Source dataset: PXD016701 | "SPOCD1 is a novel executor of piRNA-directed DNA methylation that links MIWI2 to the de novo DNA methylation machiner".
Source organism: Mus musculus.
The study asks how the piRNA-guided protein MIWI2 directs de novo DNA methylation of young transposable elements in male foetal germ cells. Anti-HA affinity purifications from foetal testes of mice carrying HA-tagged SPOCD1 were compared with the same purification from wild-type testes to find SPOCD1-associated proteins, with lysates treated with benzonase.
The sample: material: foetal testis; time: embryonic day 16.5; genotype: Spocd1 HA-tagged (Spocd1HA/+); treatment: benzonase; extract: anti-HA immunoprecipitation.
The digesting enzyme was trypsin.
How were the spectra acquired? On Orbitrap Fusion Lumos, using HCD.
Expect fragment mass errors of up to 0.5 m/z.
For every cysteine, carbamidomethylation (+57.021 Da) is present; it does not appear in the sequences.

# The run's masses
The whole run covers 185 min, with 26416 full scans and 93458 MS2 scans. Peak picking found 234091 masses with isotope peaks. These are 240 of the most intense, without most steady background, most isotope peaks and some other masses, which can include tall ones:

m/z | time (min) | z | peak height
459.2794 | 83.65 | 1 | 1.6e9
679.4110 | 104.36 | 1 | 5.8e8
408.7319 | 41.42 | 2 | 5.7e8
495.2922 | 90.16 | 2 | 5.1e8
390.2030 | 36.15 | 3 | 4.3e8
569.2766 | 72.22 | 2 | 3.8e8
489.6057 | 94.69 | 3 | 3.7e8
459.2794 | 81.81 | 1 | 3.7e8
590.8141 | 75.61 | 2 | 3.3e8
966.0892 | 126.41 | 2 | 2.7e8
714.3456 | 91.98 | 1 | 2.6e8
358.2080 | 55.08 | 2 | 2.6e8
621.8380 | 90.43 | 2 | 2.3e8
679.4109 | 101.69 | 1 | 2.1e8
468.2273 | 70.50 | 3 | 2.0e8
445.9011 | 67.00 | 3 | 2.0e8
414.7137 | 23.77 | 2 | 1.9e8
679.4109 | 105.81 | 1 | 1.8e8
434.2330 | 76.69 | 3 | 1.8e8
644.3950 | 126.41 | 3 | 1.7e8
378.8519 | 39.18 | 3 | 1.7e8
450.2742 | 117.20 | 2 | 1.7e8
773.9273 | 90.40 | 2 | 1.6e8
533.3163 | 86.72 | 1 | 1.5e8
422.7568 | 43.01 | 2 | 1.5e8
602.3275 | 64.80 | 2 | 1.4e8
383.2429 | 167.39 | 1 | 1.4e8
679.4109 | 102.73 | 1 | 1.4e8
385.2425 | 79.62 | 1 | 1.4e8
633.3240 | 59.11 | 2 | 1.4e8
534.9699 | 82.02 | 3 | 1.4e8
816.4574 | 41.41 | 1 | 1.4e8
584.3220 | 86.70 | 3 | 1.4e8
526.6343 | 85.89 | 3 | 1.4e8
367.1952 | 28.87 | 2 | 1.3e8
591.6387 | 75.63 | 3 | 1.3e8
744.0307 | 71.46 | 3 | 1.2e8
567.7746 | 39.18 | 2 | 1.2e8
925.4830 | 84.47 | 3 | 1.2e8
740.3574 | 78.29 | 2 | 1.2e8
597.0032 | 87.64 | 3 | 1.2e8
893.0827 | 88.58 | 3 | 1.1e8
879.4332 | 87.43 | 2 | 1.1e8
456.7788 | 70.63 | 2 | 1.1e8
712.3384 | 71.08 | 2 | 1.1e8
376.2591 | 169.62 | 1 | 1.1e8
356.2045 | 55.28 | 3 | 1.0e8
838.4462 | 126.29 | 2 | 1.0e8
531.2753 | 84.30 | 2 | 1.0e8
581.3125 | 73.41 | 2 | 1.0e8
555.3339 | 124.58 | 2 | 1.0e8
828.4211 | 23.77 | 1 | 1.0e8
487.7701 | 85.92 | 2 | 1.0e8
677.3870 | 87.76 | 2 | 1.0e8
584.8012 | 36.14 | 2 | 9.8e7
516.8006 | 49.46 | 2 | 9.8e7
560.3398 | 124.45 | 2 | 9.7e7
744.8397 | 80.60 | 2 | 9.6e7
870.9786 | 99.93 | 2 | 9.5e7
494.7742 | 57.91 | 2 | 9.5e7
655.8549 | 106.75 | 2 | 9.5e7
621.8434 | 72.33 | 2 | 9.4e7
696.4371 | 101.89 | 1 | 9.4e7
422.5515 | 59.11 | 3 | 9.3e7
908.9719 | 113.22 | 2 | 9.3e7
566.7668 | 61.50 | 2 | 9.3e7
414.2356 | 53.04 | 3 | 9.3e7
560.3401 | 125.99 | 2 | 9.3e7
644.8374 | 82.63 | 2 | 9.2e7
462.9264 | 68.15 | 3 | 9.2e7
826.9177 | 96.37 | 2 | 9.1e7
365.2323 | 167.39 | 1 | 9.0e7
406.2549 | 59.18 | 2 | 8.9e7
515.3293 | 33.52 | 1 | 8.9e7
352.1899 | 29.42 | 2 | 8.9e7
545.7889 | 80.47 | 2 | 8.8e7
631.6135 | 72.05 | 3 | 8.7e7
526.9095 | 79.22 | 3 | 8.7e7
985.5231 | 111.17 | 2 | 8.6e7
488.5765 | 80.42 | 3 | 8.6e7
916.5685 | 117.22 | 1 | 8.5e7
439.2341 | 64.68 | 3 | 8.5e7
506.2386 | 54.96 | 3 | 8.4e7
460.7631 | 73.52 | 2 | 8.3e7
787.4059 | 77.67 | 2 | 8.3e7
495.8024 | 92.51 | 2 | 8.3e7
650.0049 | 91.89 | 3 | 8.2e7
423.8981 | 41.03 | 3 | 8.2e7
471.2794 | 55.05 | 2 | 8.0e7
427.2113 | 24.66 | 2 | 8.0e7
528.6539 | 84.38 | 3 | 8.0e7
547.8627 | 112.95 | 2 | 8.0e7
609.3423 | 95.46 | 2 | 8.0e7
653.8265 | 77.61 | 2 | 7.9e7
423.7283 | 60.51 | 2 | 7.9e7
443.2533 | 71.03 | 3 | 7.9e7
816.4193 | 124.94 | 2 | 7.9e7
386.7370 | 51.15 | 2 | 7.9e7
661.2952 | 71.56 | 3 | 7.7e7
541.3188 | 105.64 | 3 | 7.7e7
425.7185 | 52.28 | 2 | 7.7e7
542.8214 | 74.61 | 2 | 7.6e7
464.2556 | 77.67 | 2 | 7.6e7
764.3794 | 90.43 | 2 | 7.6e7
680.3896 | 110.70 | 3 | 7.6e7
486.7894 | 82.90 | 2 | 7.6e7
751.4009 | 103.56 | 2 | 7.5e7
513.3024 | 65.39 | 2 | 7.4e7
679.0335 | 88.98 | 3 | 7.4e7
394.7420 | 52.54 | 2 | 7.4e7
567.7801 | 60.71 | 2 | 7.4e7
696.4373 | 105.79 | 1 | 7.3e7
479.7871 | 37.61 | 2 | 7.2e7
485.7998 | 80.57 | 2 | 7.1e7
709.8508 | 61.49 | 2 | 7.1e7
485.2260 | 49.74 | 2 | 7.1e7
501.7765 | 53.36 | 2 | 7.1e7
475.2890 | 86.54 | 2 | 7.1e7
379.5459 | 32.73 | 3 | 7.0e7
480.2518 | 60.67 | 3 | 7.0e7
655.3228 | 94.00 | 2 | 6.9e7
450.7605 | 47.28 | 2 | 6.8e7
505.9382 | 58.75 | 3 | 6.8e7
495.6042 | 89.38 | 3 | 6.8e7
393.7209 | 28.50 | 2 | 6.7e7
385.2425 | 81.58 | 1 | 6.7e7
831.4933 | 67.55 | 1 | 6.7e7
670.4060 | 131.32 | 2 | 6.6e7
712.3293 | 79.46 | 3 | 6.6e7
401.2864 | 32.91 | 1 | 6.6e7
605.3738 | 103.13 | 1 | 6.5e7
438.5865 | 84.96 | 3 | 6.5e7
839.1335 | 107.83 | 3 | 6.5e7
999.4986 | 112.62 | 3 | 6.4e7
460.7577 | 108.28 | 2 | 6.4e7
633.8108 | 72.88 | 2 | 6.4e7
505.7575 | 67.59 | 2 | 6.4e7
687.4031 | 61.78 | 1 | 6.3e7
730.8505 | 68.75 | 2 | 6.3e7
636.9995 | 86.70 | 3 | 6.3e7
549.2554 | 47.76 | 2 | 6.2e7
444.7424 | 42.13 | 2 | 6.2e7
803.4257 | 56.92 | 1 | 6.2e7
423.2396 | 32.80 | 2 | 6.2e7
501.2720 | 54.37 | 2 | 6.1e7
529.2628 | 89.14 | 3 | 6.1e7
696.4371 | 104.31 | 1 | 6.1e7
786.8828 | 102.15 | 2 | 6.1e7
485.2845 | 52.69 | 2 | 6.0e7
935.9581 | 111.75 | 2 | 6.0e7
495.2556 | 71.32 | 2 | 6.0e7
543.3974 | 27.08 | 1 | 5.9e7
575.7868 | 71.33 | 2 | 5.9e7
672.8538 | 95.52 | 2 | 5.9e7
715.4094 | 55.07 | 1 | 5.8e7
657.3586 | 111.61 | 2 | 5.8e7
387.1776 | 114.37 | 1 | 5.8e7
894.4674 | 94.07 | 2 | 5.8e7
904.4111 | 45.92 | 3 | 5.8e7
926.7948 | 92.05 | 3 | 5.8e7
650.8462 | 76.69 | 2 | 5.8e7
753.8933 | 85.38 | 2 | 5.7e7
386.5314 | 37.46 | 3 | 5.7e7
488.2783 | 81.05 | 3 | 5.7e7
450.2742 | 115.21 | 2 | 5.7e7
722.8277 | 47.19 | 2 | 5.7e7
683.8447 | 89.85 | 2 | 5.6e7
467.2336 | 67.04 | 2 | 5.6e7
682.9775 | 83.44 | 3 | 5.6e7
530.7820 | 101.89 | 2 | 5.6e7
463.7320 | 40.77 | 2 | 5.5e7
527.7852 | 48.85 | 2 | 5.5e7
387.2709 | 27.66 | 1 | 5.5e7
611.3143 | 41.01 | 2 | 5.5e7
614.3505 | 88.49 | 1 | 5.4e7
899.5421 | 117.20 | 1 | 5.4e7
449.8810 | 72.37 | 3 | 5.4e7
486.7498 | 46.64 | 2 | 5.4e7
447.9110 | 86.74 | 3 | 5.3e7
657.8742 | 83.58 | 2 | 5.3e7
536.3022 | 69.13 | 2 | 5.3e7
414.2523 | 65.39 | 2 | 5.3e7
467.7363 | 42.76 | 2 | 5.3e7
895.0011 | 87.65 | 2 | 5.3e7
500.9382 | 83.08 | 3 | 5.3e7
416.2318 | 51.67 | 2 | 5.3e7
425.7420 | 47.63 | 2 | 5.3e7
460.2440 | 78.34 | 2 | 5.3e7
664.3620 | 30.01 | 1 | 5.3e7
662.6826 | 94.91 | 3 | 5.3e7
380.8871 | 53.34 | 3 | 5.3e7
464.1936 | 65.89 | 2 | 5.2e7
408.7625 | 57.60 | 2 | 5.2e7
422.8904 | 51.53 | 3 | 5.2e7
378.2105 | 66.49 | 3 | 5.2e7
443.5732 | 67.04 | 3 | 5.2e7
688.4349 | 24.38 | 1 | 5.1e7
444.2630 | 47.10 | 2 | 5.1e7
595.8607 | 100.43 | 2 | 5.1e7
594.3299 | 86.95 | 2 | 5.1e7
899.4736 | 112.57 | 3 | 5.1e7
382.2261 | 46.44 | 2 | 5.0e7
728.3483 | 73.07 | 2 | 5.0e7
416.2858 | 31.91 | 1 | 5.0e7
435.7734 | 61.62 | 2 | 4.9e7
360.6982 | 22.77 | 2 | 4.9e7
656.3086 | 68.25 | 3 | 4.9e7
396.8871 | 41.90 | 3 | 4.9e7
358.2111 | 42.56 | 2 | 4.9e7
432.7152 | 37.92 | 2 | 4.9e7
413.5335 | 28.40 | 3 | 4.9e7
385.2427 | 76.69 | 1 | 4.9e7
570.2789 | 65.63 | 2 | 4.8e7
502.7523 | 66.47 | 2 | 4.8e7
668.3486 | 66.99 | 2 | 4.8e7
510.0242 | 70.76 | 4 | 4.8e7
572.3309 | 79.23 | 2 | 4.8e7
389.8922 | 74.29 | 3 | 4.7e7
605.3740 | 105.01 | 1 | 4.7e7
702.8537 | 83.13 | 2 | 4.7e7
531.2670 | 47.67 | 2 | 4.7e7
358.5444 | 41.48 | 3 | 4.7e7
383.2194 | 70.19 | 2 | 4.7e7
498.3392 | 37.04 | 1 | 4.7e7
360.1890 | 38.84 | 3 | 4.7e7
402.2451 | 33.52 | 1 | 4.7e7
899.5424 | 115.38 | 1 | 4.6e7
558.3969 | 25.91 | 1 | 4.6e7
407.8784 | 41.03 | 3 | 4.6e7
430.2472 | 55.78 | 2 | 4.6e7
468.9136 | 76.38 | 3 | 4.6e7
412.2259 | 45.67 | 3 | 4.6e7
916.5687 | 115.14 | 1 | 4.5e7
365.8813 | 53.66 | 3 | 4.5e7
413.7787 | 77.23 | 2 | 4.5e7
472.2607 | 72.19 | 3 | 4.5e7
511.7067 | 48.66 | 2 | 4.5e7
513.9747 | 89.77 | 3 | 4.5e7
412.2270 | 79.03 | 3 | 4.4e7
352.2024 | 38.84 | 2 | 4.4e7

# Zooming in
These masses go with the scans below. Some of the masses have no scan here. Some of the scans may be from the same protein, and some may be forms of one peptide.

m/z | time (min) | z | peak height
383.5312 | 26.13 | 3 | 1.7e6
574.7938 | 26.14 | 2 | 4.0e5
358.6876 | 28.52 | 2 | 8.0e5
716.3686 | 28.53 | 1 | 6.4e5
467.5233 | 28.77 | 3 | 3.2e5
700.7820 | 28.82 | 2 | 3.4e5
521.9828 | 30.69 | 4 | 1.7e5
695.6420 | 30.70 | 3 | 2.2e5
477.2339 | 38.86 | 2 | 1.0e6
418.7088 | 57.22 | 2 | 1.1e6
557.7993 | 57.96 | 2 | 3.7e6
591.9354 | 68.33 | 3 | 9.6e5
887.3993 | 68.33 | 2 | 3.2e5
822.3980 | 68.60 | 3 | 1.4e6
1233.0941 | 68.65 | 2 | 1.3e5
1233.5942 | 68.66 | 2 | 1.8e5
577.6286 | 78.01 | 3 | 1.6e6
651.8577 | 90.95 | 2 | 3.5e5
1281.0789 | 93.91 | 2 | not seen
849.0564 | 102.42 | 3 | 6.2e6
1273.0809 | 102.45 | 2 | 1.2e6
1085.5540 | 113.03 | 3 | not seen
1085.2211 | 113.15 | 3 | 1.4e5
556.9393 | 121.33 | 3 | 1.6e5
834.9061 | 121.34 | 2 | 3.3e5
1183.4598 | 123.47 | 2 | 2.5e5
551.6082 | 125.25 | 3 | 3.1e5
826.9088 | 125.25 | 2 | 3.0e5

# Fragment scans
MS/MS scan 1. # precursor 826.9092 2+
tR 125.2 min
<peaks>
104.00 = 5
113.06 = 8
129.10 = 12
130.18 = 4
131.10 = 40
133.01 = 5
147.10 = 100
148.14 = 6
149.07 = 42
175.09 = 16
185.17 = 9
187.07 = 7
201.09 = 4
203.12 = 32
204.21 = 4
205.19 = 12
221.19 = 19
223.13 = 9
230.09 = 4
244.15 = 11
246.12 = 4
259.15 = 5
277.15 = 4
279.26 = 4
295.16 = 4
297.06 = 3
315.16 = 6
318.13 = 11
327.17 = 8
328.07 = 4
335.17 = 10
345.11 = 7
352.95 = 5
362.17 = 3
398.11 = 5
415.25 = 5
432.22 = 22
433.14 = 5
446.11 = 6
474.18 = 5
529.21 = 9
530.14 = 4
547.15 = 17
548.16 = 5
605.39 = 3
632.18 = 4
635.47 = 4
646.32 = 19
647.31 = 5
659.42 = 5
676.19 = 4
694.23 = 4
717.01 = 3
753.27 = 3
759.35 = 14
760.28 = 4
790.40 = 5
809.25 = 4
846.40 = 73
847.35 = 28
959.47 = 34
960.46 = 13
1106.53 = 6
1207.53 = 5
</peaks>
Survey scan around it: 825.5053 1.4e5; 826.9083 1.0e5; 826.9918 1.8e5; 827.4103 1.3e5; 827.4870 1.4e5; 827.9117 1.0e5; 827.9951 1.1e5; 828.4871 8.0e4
Best candidate: MADQTFISIVDWAR
Posterior probability: 0.99
Source protein: Steroidogenic factor 1 (Nr5a1, P33242)
Peak labels: y2 at 246.12, y3 at 432.22, y5 at 646.32, y6 at 759.35, y7 at 846.40, y8 at 959.47, y10 at 1207.53, b2 at 203.12, b3 at 318.13, b4 at 446.11, b6 at 694.23, b2-H2O at 185.17, b6-H2O at 676.19, b7-NH3 at 790.40, y1 or a2 at 175.09, b5-H2O or y4-H2O at 529.21, b5 or y4 at 547.15, y3 M+1 at 433.14, y5 M+1 at 647.31, y6 M+1 at 760.28, y7 M+1 at 847.35, y8 M+1 at 960.46

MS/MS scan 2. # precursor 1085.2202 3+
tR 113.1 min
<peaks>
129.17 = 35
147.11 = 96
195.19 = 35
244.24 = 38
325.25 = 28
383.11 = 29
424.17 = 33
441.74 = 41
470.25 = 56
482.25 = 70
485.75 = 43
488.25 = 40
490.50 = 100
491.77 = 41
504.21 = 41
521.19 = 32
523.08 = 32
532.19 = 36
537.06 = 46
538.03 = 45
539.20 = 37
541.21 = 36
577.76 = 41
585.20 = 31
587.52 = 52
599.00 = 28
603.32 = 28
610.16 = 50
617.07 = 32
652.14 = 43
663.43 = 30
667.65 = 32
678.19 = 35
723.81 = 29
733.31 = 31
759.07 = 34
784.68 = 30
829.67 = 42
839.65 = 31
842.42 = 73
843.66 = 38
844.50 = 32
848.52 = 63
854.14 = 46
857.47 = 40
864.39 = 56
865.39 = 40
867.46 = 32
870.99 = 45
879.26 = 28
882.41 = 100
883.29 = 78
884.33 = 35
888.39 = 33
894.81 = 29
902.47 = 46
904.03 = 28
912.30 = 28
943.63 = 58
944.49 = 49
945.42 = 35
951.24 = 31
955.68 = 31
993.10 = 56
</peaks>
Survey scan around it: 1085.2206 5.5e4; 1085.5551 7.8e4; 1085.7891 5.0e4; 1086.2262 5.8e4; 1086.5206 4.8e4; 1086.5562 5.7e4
Best candidate: LETGPPMGVPPPPPPPPDYMLPPSLHAPEPK via the M+1 peak
Posterior probability: 0.90
Source protein: Steroidogenic factor 1 (Nr5a1, P33242)
Peak labels: y1 at 147.11, y2 at 244.24, y4 at 470.25, y5 at 541.21, y6 at 678.19, y16(2+) at 894.81, y17(2+) at 943.63, b9 at 882.41, b4-H2O at 383.11, b15-H2O(2+) at 723.81

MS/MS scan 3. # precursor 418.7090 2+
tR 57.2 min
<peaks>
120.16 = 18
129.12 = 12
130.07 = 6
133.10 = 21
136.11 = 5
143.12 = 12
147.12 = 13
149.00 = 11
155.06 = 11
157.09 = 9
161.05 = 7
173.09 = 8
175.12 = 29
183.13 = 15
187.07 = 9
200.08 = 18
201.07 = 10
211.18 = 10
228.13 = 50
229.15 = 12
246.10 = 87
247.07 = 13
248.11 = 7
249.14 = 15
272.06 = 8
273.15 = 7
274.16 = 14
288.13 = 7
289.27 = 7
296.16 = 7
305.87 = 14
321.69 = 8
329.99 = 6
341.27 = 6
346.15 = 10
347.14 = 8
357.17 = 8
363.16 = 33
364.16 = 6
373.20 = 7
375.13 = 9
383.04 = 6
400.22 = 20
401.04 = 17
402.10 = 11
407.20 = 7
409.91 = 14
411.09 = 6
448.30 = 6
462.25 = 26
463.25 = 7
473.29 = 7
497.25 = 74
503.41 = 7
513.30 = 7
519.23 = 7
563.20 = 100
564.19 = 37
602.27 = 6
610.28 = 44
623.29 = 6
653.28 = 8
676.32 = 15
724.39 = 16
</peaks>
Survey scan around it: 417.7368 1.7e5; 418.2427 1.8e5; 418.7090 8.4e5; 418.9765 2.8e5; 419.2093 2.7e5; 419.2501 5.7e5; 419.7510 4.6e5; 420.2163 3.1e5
Best candidate: CLTVGMR
Posterior probability: 0.99
Source protein: Steroidogenic factor 1 (Nr5a1, P33242)
Peak labels: y1 at 175.12, y3 at 363.16, y4 at 462.25, y5 at 563.20, y6 at 676.32, b2 at 274.16, b3 at 375.13, y1-H2O at 157.09, y2-H2O at 288.13, y3-NH3 at 346.15, b3-H2O at 357.17, b5-H2O at 513.30, a1 at 133.10, a2 at 246.10, parent-H2O(2+) at 409.91, y3 M+1 at 364.16, y4 M+1 at 463.25, y5 M+1 at 564.19

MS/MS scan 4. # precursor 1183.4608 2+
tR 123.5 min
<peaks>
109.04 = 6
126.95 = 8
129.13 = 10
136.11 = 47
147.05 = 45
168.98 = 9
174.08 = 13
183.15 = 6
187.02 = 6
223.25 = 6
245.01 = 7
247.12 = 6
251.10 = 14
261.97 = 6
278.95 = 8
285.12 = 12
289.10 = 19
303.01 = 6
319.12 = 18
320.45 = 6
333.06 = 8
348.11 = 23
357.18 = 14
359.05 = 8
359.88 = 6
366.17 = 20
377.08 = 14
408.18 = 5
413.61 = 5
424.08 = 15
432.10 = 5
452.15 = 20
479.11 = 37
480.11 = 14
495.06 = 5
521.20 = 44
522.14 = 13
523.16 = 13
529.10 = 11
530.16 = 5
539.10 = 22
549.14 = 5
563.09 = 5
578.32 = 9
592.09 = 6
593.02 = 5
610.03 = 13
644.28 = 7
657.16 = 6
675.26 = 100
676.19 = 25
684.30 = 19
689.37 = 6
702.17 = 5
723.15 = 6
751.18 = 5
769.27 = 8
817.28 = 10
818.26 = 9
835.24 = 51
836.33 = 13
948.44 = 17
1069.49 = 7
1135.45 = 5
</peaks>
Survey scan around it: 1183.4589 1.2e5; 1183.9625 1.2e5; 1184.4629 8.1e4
Best candidate: [Acetyl]-MDYSYDEDLDELCPVCGDK
Posterior probability: 0.99
Source protein: Steroidogenic factor 1 (Nr5a1, P33242)
Peak labels: y1 at 147.05, y2 at 261.97, y3 at 319.12, y4 at 479.11, y5 at 578.32, y6 at 675.26, y7 at 835.24, y8 at 948.44, b1 at 174.08, b2 at 289.10, b3 at 452.15, b4 at 539.10, b5 at 702.17, y1-H2O at 129.13, y2-NH3 at 245.01, y6-H2O at 657.16, y11-H2O(2+) at 644.28, b4-H2O at 521.20, b5-H2O at 684.30, a3 at 424.08, b6 or y7-H2O at 817.28, imm. Y at 136.11, y4 M+1 at 480.11, b4-H2O M+1 at 522.14, y6 M+1 at 676.19, y7 M+1 at 836.33

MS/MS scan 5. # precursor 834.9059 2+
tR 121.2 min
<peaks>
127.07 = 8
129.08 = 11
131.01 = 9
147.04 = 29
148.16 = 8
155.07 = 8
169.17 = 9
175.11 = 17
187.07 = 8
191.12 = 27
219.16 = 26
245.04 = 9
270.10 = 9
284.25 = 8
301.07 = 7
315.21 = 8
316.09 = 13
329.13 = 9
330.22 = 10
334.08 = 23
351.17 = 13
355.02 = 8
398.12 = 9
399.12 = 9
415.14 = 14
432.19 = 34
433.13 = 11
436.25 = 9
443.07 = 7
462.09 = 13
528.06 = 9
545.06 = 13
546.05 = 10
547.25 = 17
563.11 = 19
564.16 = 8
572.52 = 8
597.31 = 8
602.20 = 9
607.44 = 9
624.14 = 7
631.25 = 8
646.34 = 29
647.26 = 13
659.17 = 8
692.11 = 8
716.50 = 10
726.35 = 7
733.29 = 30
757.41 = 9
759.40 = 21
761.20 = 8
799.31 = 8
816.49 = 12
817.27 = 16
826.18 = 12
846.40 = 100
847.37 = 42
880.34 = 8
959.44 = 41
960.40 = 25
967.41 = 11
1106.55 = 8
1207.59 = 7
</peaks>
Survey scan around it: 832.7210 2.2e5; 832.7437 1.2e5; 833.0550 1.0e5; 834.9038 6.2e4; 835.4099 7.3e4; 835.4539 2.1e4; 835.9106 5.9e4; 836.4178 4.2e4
Relative to scan 1, this peptide measures about 15.99 Da heavier. Recurring here: that scan's y3, y5, y6, y7, y8 and y10. Moved by the same mass: that scan's b2 to 219.16, b3 to 334.08, b4 to 462.09.
Best candidate: M[Oxidation]ADQTFISIVDWAR
Posterior probability: 0.99
Source protein: Steroidogenic factor 1 (Nr5a1, P33242)
Peak labels: y1 at 175.11, y3 at 432.19, y4 at 547.25, y5 at 646.34, y6 at 759.40, y7 at 846.40, y8 at 959.44, y9 at 1106.55, y10 at 1207.59, y12(2+) at 726.35, b2 at 219.16, b3 at 334.08, b4 at 462.09, b5 at 563.11, y3-NH3 at 415.14, b3-H2O at 316.09, b6-H2O at 692.11, a2 at 191.12, y3 M+1 at 433.13, b5 M+1 at 564.16, y5 M+1 at 647.26, y7 M+1 at 847.37, y8 M+1 at 960.40

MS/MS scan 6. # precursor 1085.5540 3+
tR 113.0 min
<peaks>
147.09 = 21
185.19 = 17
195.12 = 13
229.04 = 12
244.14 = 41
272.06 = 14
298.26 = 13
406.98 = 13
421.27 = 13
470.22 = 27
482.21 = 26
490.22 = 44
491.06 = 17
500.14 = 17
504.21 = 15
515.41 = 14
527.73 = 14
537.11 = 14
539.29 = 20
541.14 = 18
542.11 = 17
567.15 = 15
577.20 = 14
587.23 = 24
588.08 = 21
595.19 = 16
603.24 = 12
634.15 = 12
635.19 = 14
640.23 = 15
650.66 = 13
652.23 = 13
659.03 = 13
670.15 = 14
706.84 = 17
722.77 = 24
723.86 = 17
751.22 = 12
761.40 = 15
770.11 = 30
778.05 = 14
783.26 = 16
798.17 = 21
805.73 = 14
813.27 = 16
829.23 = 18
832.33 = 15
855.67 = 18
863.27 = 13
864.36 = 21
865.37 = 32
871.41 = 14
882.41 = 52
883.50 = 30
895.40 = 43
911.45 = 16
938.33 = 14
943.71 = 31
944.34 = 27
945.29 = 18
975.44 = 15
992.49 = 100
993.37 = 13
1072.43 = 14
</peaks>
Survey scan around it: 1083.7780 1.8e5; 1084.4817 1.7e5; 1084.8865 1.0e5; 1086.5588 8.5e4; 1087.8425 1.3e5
Best candidate: LETGPPMGVPPPPPPPPDYMLPPSLHAPEPK via the M+2 peak
Posterior probability: 0.90
Source protein: Steroidogenic factor 1 (Nr5a1, P33242)
Peak labels: y1 at 147.09, y2 at 244.14, y4 at 470.22, y5 at 541.14, y9 at 975.44, y10 at 1072.43, y12(2+) at 659.03, y16(2+) at 895.40, y17(2+) at 943.71, y18(2+) at 992.49, b6 at 595.19, b8 at 783.26, b9 at 882.41, b10(2+) at 490.22, b9-H2O at 864.36, b9 M+1 at 883.50

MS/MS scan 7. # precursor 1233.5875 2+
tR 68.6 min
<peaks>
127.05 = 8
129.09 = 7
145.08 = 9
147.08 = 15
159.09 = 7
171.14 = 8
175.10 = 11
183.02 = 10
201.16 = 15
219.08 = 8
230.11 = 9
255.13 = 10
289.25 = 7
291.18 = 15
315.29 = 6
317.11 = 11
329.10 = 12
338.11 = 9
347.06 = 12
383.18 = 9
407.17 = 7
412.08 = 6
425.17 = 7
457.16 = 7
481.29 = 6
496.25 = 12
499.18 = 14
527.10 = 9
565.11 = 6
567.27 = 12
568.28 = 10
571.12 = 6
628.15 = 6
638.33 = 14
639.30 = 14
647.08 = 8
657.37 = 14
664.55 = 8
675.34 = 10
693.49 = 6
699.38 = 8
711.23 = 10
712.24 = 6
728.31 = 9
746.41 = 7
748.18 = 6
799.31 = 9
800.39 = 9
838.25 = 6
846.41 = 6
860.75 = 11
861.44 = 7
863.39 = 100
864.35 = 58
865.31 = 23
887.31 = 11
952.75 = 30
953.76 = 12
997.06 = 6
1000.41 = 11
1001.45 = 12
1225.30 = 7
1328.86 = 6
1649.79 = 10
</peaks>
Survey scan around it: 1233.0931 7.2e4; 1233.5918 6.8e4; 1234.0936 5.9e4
Best candidate: TQSSASLAASYAAQ[Deamidated]QHPQAAASYR
Posterior probability: 0.35
Also possible: TQSSASLAASYAAQQ[Deamidated]HPQAAASYR, probability 0.30; TQSSASLAASYAAQQHPQ[Deamidated]AAASYR, probability 0.25
Localization is not certain.
Source protein: RNA-binding protein 14 (Rbm14, Q8C2Q3)
Peak labels, taking the likeliest candidate: y1 at 175.10, y2 at 338.11, y3 at 425.17, y4 at 496.25, y5 at 567.27, y6 at 638.33, y8 at 863.39, y9 at 1000.41, y15 at 1649.79, y16(2+) at 860.75, y18(2+) at 952.75, b2 at 230.11, b3 at 317.11, b7 at 675.34, b8 at 746.41, y3-H2O at 407.17, y8-NH3 at 846.41, b5-H2O at 457.16, b7-H2O at 657.37, b8-H2O at 728.31, b9-H2O at 799.31, b9-NH3 at 800.39, b10-NH3 at 887.31, a3 at 289.25, y8 M+1 at 864.35

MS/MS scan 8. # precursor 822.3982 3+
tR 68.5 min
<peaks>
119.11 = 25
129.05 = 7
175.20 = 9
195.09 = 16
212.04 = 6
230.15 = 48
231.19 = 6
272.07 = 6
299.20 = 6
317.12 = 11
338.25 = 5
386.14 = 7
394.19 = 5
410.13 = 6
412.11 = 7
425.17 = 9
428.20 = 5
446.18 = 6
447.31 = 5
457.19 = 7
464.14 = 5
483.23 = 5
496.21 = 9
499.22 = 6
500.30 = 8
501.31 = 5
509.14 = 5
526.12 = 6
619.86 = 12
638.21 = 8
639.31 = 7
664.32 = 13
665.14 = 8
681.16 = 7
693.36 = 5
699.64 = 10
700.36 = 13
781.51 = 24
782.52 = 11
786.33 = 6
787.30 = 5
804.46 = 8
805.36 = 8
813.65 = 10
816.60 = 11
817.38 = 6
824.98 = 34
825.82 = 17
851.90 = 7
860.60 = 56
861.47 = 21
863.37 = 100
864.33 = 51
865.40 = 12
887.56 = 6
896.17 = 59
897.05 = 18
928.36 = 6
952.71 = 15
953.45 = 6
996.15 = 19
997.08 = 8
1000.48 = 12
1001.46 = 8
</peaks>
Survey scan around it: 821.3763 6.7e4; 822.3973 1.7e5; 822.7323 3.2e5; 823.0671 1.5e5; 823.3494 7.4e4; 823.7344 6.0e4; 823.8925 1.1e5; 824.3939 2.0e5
Best candidate: TQSSASLAASYAAQQHPQAAASYR
Posterior probability: 0.99
Source protein: RNA-binding protein 14 (Rbm14, Q8C2Q3)
Peak labels: y1 at 175.20, y2 at 338.25, y3 at 425.17, y4 at 496.21, y6 at 638.21, y8 at 863.37, y9 at 1000.48, y13(2+) at 699.64, y14(2+) at 781.51, y15(2+) at 824.98, y16(2+) at 860.60, y17(2+) at 896.17, y18(2+) at 952.71, y19(2+) at 996.15, b2 at 230.15, b3 at 317.12, b2-H2O at 212.04, b3-H2O at 299.20, b4-H2O at 386.14, b5-H2O at 457.19, y12(2+) or y19(3+) at 664.32, y8 M+1 at 864.33, y9 M+1 at 1001.46

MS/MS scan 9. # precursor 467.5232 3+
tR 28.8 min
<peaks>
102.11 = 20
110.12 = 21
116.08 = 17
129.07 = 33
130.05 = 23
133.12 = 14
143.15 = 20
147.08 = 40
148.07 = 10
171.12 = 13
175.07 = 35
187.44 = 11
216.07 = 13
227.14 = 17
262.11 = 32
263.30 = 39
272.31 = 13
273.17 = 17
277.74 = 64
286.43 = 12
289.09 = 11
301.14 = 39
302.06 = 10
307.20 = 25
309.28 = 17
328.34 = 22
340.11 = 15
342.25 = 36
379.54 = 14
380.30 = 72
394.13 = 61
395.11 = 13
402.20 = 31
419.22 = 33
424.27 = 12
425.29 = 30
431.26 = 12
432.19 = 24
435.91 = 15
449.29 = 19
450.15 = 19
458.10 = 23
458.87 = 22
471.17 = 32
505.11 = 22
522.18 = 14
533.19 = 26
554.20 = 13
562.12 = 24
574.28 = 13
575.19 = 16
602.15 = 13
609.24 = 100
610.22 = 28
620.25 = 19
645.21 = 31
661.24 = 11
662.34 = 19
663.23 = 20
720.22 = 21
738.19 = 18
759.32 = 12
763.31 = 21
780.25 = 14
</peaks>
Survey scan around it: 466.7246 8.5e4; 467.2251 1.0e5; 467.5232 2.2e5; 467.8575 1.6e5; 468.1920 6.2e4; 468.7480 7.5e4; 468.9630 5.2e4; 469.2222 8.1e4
Best candidate: HYTCTESQSCK
Posterior probability: 0.99
Source protein: Steroidogenic factor 1 (Nr5a1, P33242)
Peak labels: y1 at 147.08, y2 at 307.20, y3 at 394.13, y4 at 522.18, y5 at 609.24, y6 at 738.19, b2 at 301.14, b3 at 402.20, b4 at 562.12, b5 at 663.23, y1-H2O at 129.07, y2-H2O at 289.09, b7-H2O(2+) at 431.26, y3 M+1 at 395.11, y5 M+1 at 610.22

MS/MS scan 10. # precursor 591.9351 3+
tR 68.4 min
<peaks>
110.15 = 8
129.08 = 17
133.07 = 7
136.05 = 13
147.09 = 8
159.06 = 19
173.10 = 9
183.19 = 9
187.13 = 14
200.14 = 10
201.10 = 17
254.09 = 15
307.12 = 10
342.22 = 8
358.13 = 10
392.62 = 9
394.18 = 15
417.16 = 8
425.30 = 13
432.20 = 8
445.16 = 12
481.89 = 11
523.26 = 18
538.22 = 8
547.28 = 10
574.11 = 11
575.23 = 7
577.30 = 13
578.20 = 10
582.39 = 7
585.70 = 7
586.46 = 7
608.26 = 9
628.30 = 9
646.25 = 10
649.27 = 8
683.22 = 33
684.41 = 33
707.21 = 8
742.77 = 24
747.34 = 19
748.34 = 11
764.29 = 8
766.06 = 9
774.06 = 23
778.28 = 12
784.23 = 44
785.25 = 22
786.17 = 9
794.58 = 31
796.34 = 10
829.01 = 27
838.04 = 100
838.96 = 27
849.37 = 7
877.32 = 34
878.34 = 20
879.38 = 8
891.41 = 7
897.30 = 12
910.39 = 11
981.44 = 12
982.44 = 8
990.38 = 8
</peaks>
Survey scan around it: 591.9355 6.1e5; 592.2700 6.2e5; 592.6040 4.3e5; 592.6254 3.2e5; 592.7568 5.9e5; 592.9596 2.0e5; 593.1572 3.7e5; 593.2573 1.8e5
Best candidate: VSGYHYGLLTCESCK
Posterior probability: 0.99
Source protein: Steroidogenic factor 1 (Nr5a1, P33242) (or a close relative)
Peak labels: y1 at 147.09, y2 at 307.12, y3 at 394.18, y4 at 523.26, y5 at 683.22, y5(2+) at 342.22, y6 at 784.23, y6(2+) at 392.62, y7 at 897.30, y11(2+) at 684.41, y12(2+) at 766.06, y13(2+) at 794.58, y14(2+) at 838.04, b2 at 187.13, b6 at 707.21, b7 at 764.29, b8 at 877.32, b9 at 990.38, y1-H2O at 129.08, a2 at 159.06, imm. H at 110.15, imm. Y at 136.05, y6 M+1 at 785.25, b8 M+1 at 878.34

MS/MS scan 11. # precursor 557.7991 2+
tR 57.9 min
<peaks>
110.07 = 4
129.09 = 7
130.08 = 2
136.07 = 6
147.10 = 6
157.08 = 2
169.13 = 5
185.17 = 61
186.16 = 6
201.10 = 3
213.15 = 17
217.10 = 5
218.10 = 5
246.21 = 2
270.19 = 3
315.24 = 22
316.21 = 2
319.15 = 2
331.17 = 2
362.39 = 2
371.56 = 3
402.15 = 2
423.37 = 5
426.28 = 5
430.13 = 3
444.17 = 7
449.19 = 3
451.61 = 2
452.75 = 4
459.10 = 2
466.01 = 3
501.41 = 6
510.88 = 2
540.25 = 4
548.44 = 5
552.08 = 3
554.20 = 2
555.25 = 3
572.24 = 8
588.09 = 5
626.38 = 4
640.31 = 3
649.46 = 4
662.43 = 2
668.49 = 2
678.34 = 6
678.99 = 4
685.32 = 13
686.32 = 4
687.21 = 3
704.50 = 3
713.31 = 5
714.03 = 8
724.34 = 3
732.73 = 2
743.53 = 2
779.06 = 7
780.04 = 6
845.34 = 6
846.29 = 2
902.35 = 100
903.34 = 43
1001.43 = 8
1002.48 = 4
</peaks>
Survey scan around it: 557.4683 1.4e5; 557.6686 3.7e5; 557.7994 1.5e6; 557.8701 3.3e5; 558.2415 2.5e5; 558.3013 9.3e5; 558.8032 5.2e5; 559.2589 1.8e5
Best candidate: IVGCLQEPAK
Posterior probability: 0.99
Source protein: Steroidogenic factor 1 (Nr5a1, P33242)
Peak labels: y1 at 147.10, y2 at 218.10, y3 at 315.24, y4 at 444.17, y5 at 572.24, y6 at 685.32, y7 at 845.34, y8 at 902.35, y9 at 1001.43, b2 at 213.15, b3 at 270.19, b4 at 430.13, y1-H2O at 129.09, y2-NH3 at 201.10, y5-H2O at 554.20, y5-NH3 at 555.25, a2 at 185.17, a4 at 402.15, y6 M+1 at 686.32, y7 M+1 at 846.29, y8 M+1 at 903.34, y9 M+1 at 1002.48

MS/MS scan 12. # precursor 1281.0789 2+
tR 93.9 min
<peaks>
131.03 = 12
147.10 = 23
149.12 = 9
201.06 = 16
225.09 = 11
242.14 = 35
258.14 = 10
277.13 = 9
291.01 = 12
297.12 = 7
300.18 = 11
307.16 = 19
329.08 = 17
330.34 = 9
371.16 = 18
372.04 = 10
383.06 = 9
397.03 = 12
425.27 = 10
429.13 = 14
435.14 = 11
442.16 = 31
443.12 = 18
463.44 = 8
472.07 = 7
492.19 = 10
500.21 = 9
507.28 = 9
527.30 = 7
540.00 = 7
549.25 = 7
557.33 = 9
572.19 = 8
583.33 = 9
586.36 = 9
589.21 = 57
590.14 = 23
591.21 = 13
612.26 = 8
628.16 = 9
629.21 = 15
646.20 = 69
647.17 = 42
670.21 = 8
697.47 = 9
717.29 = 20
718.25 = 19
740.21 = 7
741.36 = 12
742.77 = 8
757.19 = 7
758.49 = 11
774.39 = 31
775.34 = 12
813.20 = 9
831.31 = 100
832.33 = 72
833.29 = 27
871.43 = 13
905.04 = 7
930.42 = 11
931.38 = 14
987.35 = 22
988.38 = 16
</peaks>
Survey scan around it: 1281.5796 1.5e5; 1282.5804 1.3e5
Best candidate: LQEALDAEM[Oxidation]LEDEAGVGGAGPGGACK
Posterior probability: 0.99
Source protein: Heterogeneous nuclear ribonucleoprotein U-like protein 2 (Hnrnpul2, Q00PI9)
Peak labels: y1 at 147.10, y2 at 307.16, y4 at 435.14, y5 at 492.19, y6 at 589.21, y7 at 646.20, y8 at 717.29, y9 at 774.39, y10 at 831.31, y11 at 930.42, y12 at 987.35, b2 at 242.14, b3 at 371.16, b4 at 442.16, b6 at 670.21, b7 at 741.36, y6-NH3 at 572.19, y7-H2O at 628.16, y7-NH3 at 629.21, y9-NH3 at 757.19, b2-NH3 at 225.09, a5 at 527.30, y6 M+1 at 590.14, y9 M+1 at 775.34, y12 M+1 at 988.38

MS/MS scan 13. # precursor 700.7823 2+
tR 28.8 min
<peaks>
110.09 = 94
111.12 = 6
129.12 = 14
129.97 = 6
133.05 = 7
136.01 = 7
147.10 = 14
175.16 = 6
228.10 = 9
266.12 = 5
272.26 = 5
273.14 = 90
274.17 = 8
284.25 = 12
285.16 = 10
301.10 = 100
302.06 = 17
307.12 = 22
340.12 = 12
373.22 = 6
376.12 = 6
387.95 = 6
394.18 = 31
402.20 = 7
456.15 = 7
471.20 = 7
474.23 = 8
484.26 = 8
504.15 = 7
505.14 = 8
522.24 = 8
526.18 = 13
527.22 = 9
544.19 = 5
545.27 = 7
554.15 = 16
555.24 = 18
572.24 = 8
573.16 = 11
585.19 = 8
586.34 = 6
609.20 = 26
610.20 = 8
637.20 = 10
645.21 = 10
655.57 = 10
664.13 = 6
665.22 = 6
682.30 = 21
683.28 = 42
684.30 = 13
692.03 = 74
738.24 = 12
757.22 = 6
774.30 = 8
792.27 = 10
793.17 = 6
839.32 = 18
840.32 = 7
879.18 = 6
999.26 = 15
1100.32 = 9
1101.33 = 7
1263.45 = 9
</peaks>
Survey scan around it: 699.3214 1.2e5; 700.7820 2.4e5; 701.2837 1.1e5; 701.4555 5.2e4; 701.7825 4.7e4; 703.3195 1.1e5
The same neutral mass as scan 9, in a different charge state and at about the same time. Shared peaks include scan 9's b2, b3, y1, y2, y3, y4, y5 and y6.
Best candidate: HYTCTESQSCK
Posterior probability: 0.99
Source protein: Steroidogenic factor 1 (Nr5a1, P33242)
Peak labels: y1 at 147.10, y2 at 307.12, y3 at 394.18, y4 at 522.24, y5 at 609.20, y6 at 738.24, y7 at 839.32, y8 at 999.26, y9 at 1100.32, y10 at 1263.45, b2 at 301.10, b3 at 402.20, b6 at 792.27, b7 at 879.18, y1-H2O at 129.12, y3-H2O at 376.12, y4-NH3 at 505.14, b4-H2O at 544.19, b5-H2O at 645.21, b6-H2O at 774.30, a2 at 273.14, parent-H2O(2+) at 692.03, imm. Y at 136.01, y5 M+1 at 610.20, b6 M+1 at 793.17, y7 M+1 at 840.32, y9 M+1 at 1101.33

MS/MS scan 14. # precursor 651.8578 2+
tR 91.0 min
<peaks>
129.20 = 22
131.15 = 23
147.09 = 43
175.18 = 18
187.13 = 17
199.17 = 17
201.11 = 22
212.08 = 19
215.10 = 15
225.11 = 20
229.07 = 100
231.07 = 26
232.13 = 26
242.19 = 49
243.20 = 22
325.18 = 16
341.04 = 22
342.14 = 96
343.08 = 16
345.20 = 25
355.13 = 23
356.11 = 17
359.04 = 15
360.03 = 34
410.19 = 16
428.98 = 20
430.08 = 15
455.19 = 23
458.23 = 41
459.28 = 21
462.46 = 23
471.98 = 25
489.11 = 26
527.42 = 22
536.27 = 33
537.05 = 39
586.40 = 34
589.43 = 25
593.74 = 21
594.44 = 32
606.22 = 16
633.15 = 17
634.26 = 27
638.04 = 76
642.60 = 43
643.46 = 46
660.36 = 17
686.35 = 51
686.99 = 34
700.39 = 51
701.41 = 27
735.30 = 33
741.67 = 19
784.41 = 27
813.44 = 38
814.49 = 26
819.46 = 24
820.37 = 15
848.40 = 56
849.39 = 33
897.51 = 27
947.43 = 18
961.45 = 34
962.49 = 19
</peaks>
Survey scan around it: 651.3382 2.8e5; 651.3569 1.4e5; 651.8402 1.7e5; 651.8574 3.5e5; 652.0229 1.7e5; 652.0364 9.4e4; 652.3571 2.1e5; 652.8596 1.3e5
Best candidate: NNLLIEM[Oxidation]LQAK
Posterior probability: 0.99
Source protein: Steroidogenic factor 1 (Nr5a1, P33242)
Peak labels: y1 at 147.09, y4 at 459.28, y5 at 606.22, y6 at 735.30, y7 at 848.40, y8 at 961.45, b2 at 229.07, b3 at 342.14, b4 at 455.19, b2-NH3 at 212.08, b3-NH3 at 325.18, a2 or y2-NH3 at 201.11, parent-H2O(2+) at 642.60, y7 M+1 at 849.39, y8 M+1 at 962.49

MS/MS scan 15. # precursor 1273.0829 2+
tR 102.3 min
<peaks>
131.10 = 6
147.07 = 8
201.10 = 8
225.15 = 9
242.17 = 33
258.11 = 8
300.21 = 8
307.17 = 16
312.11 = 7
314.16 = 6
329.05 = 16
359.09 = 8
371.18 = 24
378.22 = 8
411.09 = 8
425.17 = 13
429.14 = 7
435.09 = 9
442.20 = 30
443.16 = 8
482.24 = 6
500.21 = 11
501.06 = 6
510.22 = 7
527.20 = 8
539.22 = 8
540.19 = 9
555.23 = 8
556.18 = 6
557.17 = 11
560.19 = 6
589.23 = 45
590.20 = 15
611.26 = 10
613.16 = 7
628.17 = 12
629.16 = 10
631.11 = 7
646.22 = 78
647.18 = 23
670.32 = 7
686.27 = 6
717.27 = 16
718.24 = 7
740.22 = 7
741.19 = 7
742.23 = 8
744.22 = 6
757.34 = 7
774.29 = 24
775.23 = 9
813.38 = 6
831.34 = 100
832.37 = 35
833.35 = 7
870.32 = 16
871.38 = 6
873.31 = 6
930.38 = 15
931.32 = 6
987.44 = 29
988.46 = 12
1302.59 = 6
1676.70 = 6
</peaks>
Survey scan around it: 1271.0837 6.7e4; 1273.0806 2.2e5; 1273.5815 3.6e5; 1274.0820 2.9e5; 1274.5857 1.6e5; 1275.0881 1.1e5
Against scan 12, this peptide measures about 15.99 Da lighter. The peaks in common include scan 12's y4, y6, y7, y8, y9, y10, y11 and y12.
Best candidate: LQEALDAEMLEDEAGVGGAGPGGACK
Posterior probability: 0.99
Source protein: Heterogeneous nuclear ribonucleoprotein U-like protein 2 (Hnrnpul2, Q00PI9)
Peak labels: y1 at 147.07, y2 at 307.17, y3 at 378.22, y4 at 435.09, y6 at 589.23, y7 at 646.22, y8 at 717.27, y9 at 774.29, y10 at 831.34, y11 at 930.38, y12 at 987.44, y15 at 1302.59, b2 at 242.17, b3 at 371.18, b4 at 442.20, b5 at 555.23, b6 at 670.32, b8 at 870.32, y7-H2O at 628.17, y9-NH3 at 757.34, y10-H2O at 813.38, b2-NH3 at 225.15, b4-NH3 at 425.17, a5 at 527.20, b4 M+1 at 443.16, y6 M+1 at 590.20, y7 M+1 at 647.18, y8 M+1 at 718.24, y9 M+1 at 775.23, y10 M+1 at 832.37, b8 M+1 at 871.38, y11 M+1 at 931.32, y12 M+1 at 988.46

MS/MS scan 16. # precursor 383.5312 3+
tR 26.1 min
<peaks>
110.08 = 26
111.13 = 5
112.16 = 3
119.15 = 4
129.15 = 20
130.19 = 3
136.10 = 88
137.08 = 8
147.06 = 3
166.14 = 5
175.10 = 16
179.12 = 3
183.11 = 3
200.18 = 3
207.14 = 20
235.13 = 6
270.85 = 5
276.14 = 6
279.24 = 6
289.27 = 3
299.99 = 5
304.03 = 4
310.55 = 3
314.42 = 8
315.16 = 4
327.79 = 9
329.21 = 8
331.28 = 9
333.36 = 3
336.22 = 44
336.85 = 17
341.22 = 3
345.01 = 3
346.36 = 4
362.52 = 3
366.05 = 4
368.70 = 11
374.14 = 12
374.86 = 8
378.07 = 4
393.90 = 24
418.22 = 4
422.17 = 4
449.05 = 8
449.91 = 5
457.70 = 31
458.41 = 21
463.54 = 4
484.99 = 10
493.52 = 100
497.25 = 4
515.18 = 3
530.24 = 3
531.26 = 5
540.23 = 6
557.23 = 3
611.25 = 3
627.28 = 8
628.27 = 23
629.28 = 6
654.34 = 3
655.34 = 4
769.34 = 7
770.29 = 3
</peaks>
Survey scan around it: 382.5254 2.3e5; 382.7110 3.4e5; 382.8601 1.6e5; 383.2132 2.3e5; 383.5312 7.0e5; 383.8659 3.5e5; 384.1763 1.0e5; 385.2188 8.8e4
Best candidate: YAKDNPERR
Posterior probability: 0.99
Source protein: Heterogeneous nuclear ribonucleoprotein U-like protein 2 (Hnrnpul2, Q00PI9)
Peak labels: y1 at 175.10, y2 at 331.28, y4 at 557.23, y4(2+) at 279.24, y5(2+) at 336.22, y6(2+) at 393.90, y7(2+) at 457.70, y8(2+) at 493.52, b2 at 235.13, a2 at 207.14, imm. Y at 136.10

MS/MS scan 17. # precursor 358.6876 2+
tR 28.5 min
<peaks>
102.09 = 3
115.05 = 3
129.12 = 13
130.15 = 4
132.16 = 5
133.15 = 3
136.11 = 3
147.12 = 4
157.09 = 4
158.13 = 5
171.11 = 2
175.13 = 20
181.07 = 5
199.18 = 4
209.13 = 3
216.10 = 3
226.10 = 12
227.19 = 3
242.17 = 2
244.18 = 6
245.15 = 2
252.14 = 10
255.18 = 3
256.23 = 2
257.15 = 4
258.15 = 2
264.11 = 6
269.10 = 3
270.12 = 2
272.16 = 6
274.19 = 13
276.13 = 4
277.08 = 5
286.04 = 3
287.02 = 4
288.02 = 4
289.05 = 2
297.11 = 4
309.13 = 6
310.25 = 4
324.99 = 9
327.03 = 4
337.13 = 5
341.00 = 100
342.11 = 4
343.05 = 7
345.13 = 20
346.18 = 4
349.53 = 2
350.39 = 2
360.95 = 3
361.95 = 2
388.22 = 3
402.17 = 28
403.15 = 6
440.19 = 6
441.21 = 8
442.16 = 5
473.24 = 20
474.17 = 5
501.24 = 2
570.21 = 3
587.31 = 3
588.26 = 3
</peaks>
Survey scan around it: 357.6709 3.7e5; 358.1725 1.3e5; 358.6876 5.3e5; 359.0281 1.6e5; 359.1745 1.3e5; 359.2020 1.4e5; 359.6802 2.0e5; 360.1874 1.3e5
Best candidate: ENAGAVR
Posterior probability: 0.99
Source protein: RNA-binding protein 14 (Rbm14, Q8C2Q3)
Peak labels: y1 at 175.13, y2 at 274.19, y3 at 345.13, y4 at 402.17, y5 at 473.24, y6 at 587.31, b2 at 244.18, y1-H2O at 157.09, y2-NH3 at 257.15, b2-H2O at 226.10, b3-H2O at 297.11, a1 at 102.09, a2 at 216.10, y4 M+1 at 403.15, y5 M+1 at 474.17

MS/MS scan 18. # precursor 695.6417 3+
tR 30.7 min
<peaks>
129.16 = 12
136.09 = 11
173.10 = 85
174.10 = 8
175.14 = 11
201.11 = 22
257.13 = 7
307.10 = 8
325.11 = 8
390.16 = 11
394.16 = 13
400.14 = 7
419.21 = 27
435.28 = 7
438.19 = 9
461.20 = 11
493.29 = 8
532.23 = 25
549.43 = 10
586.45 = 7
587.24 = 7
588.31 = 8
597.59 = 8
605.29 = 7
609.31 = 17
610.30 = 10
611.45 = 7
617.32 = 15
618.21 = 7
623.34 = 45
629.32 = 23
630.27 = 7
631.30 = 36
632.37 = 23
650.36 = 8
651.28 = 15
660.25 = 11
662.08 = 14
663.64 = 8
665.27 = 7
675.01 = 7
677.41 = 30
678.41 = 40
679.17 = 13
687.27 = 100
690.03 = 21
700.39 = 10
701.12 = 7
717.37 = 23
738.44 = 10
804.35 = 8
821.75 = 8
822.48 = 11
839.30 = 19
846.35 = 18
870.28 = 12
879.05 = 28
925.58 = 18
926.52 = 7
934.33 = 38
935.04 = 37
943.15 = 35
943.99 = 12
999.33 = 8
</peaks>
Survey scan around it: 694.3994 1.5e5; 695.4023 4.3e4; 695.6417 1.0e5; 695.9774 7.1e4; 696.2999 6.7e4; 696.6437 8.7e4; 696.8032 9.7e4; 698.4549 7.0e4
Compared with scan 13, the neutral mass is about 684.35 Da heavier. Recurring here: that scan's y2, y3, y5, y6, y7 and y8.
Best candidate: TVQNNKHYTCTESQSCK
Posterior probability: 0.99
Source protein: Steroidogenic factor 1 (Nr5a1, P33242)
Peak labels: y2 at 307.10, y3 at 394.16, y5 at 609.31, y6 at 738.44, y7 at 839.30, y8 at 999.33, y11(2+) at 701.12, y13(2+) at 821.75, y14(2+) at 879.05, y14(3+) at 586.45, y15(2+) at 943.15, y15(3+) at 629.32, y16(3+) at 662.08, b2 at 201.11, b7 at 822.48, b8(2+) at 493.29, b14(2+) at 846.35, y1-H2O at 129.16, b7-H2O at 804.35, b11-H2O(2+) at 665.27, a2 at 173.10, imm. Y at 136.09

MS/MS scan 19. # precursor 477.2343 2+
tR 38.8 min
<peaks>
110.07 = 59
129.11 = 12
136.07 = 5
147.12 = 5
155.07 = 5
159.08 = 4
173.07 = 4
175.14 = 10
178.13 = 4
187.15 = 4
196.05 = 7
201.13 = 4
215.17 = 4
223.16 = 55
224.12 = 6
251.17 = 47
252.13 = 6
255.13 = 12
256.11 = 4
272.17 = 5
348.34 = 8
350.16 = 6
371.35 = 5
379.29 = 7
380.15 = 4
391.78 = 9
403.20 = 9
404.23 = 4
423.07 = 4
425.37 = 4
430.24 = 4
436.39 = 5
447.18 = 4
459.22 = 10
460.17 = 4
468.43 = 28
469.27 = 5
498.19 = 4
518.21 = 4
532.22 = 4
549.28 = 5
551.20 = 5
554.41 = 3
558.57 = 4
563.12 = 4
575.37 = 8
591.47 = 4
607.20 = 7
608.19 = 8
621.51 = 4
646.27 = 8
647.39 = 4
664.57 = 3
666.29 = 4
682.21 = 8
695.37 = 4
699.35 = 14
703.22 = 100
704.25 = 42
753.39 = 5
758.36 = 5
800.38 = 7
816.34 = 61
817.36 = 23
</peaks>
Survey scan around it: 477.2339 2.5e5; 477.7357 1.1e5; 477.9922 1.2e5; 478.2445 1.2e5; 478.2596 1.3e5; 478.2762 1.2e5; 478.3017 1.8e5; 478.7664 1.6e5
Best candidate: HLGNEMPR
Posterior probability: 0.99
Source protein: Steroidogenic factor 1 (Nr5a1, P33242)
Peak labels: y1 at 175.14, y2 at 272.17, y3 at 403.20, y4 at 532.22, y5 at 646.27, y6 at 703.22, y7 at 816.34, b2 at 251.17, b5 at 551.20, b6 at 682.21, y2-NH3 at 255.13, a2 at 223.16, parent-H2O(2+) at 468.43, y5 M+1 at 647.39, y6 M+1 at 704.25, y7 M+1 at 817.36

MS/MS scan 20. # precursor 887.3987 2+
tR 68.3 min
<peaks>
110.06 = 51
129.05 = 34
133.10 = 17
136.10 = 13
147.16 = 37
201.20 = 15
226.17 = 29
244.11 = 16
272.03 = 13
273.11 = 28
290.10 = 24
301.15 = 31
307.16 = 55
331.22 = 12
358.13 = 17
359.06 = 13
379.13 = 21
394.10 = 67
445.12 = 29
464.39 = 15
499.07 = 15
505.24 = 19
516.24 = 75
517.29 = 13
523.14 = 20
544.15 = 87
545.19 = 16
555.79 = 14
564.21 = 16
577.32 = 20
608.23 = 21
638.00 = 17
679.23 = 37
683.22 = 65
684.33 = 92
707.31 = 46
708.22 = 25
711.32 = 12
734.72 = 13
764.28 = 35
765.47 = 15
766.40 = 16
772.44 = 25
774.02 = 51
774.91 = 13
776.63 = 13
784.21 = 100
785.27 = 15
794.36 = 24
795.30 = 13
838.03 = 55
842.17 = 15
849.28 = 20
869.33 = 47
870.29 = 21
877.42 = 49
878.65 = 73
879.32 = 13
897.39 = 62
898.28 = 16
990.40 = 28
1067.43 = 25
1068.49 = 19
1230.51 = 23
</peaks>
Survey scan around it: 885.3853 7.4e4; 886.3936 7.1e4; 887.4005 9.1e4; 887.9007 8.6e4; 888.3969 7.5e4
Same neutral mass as scan 10, in a different charge state and at about the same time. Recurring here: that scan's y3, y4, y5, y6, y7, y11(2+), y13(2+) and y14(2+).
Best candidate: VSGYHYGLLTCESCK
Posterior probability: 0.99
Source protein: Steroidogenic factor 1 (Nr5a1, P33242) (or a close relative)
Peak labels: y1 at 147.16, y2 at 307.16, y3 at 394.10, y4 at 523.14, y5 at 683.22, y6 at 784.21, y7 at 897.39, y9 at 1067.43, y10 at 1230.51, y11(2+) at 684.33, y13(2+) at 794.36, y14(2+) at 838.03, b3 at 244.11, b5 at 544.15, b6 at 707.31, b7 at 764.28, b8 at 877.42, b9 at 990.40, y1-H2O at 129.05, y2-NH3 at 290.10, b3-H2O at 226.17, a4 at 379.13, a5 at 516.24, parent-H2O(2+) at 878.65, imm. H at 110.06, imm. Y at 136.10, b5 M+1 at 545.19, b6 M+1 at 708.22, b7 M+1 at 765.47, y6 M+1 at 785.27, y7 M+1 at 898.28, y9 M+1 at 1068.49

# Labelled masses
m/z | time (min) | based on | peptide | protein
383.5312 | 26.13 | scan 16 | YAKDNPERR | Hnrnpul2
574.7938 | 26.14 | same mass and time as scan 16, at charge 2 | YAKDNPERR | Hnrnpul2
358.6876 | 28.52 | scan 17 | ENAGAVR | Rbm14
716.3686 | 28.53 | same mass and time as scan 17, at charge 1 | ENAGAVR | Rbm14
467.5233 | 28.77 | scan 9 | HYTCTESQSCK | Nr5a1
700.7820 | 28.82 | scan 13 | HYTCTESQSCK | Nr5a1
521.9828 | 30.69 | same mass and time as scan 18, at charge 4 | TVQNNKHYTCTESQSCK | Nr5a1
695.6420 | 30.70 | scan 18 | TVQNNKHYTCTESQSCK | Nr5a1
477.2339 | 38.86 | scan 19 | HLGNEMPR | Nr5a1
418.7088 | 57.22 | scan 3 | CLTVGMR | Nr5a1
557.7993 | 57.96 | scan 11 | IVGCLQEPAK | Nr5a1
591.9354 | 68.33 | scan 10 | VSGYHYGLLTCESCK | Nr5a1 (or a close relative)
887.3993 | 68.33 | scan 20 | VSGYHYGLLTCESCK | Nr5a1 (or a close relative)
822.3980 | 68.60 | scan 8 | TQSSASLAASYAAQQHPQAAASYR | Rbm14
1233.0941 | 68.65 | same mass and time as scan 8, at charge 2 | TQSSASLAASYAAQQHPQAAASYR | Rbm14
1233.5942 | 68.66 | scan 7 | TQSSASLAASYAAQ[Deamidated]QHPQAAASYR (site uncertain) | Rbm14
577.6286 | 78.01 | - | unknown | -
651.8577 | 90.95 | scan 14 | NNLLIEM[Oxidation]LQAK | Nr5a1
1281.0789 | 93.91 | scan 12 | LQEALDAEM[Oxidation]LEDEAGVGGAGPGGACK | Hnrnpul2
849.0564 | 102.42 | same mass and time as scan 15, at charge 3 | LQEALDAEMLEDEAGVGGAGPGGACK | Hnrnpul2
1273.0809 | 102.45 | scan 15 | LQEALDAEMLEDEAGVGGAGPGGACK | Hnrnpul2
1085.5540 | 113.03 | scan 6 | LETGPPMGVPPPPPPPPDYMLPPSLHAPEPK via the M+2 peak | Nr5a1
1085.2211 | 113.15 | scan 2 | LETGPPMGVPPPPPPPPDYMLPPSLHAPEPK via the M+1 peak | Nr5a1
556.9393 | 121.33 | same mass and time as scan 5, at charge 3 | M[Oxidation]ADQTFISIVDWAR | Nr5a1
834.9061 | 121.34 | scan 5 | M[Oxidation]ADQTFISIVDWAR | Nr5a1
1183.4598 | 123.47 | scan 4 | [Acetyl]-MDYSYDEDLDELCPVCGDK | Nr5a1
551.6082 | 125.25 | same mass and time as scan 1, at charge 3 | MADQTFISIVDWAR | Nr5a1
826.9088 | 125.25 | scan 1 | MADQTFISIVDWAR | Nr5a1

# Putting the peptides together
- Scans 1, 2, 3, 4, 5, 6, 9, 10, 11, 13, 14, 18, 19 and 20: 10 peptides of Steroidogenic factor 1 (Nr5a1, P33242). These scans cover residues 1-34, 40-56, 73-79, 120-150, 245-254, 269-282 and 442-460 of its 462 residues. 1 of the peptides could also come from a close relative.
- Scans 7, 8 and 17: 2 peptides of RNA-binding protein 14 (Rbm14, Q8C2Q3). These scans cover residues 44-50 and 518-541 of its 669 residues.
- Scans 12, 15 and 16: 2 peptides of Heterogeneous nuclear ribonucleoprotein U-like protein 2 (Hnrnpul2, Q00PI9). These scans cover residues 33-58 and 470-478 of its 745 residues.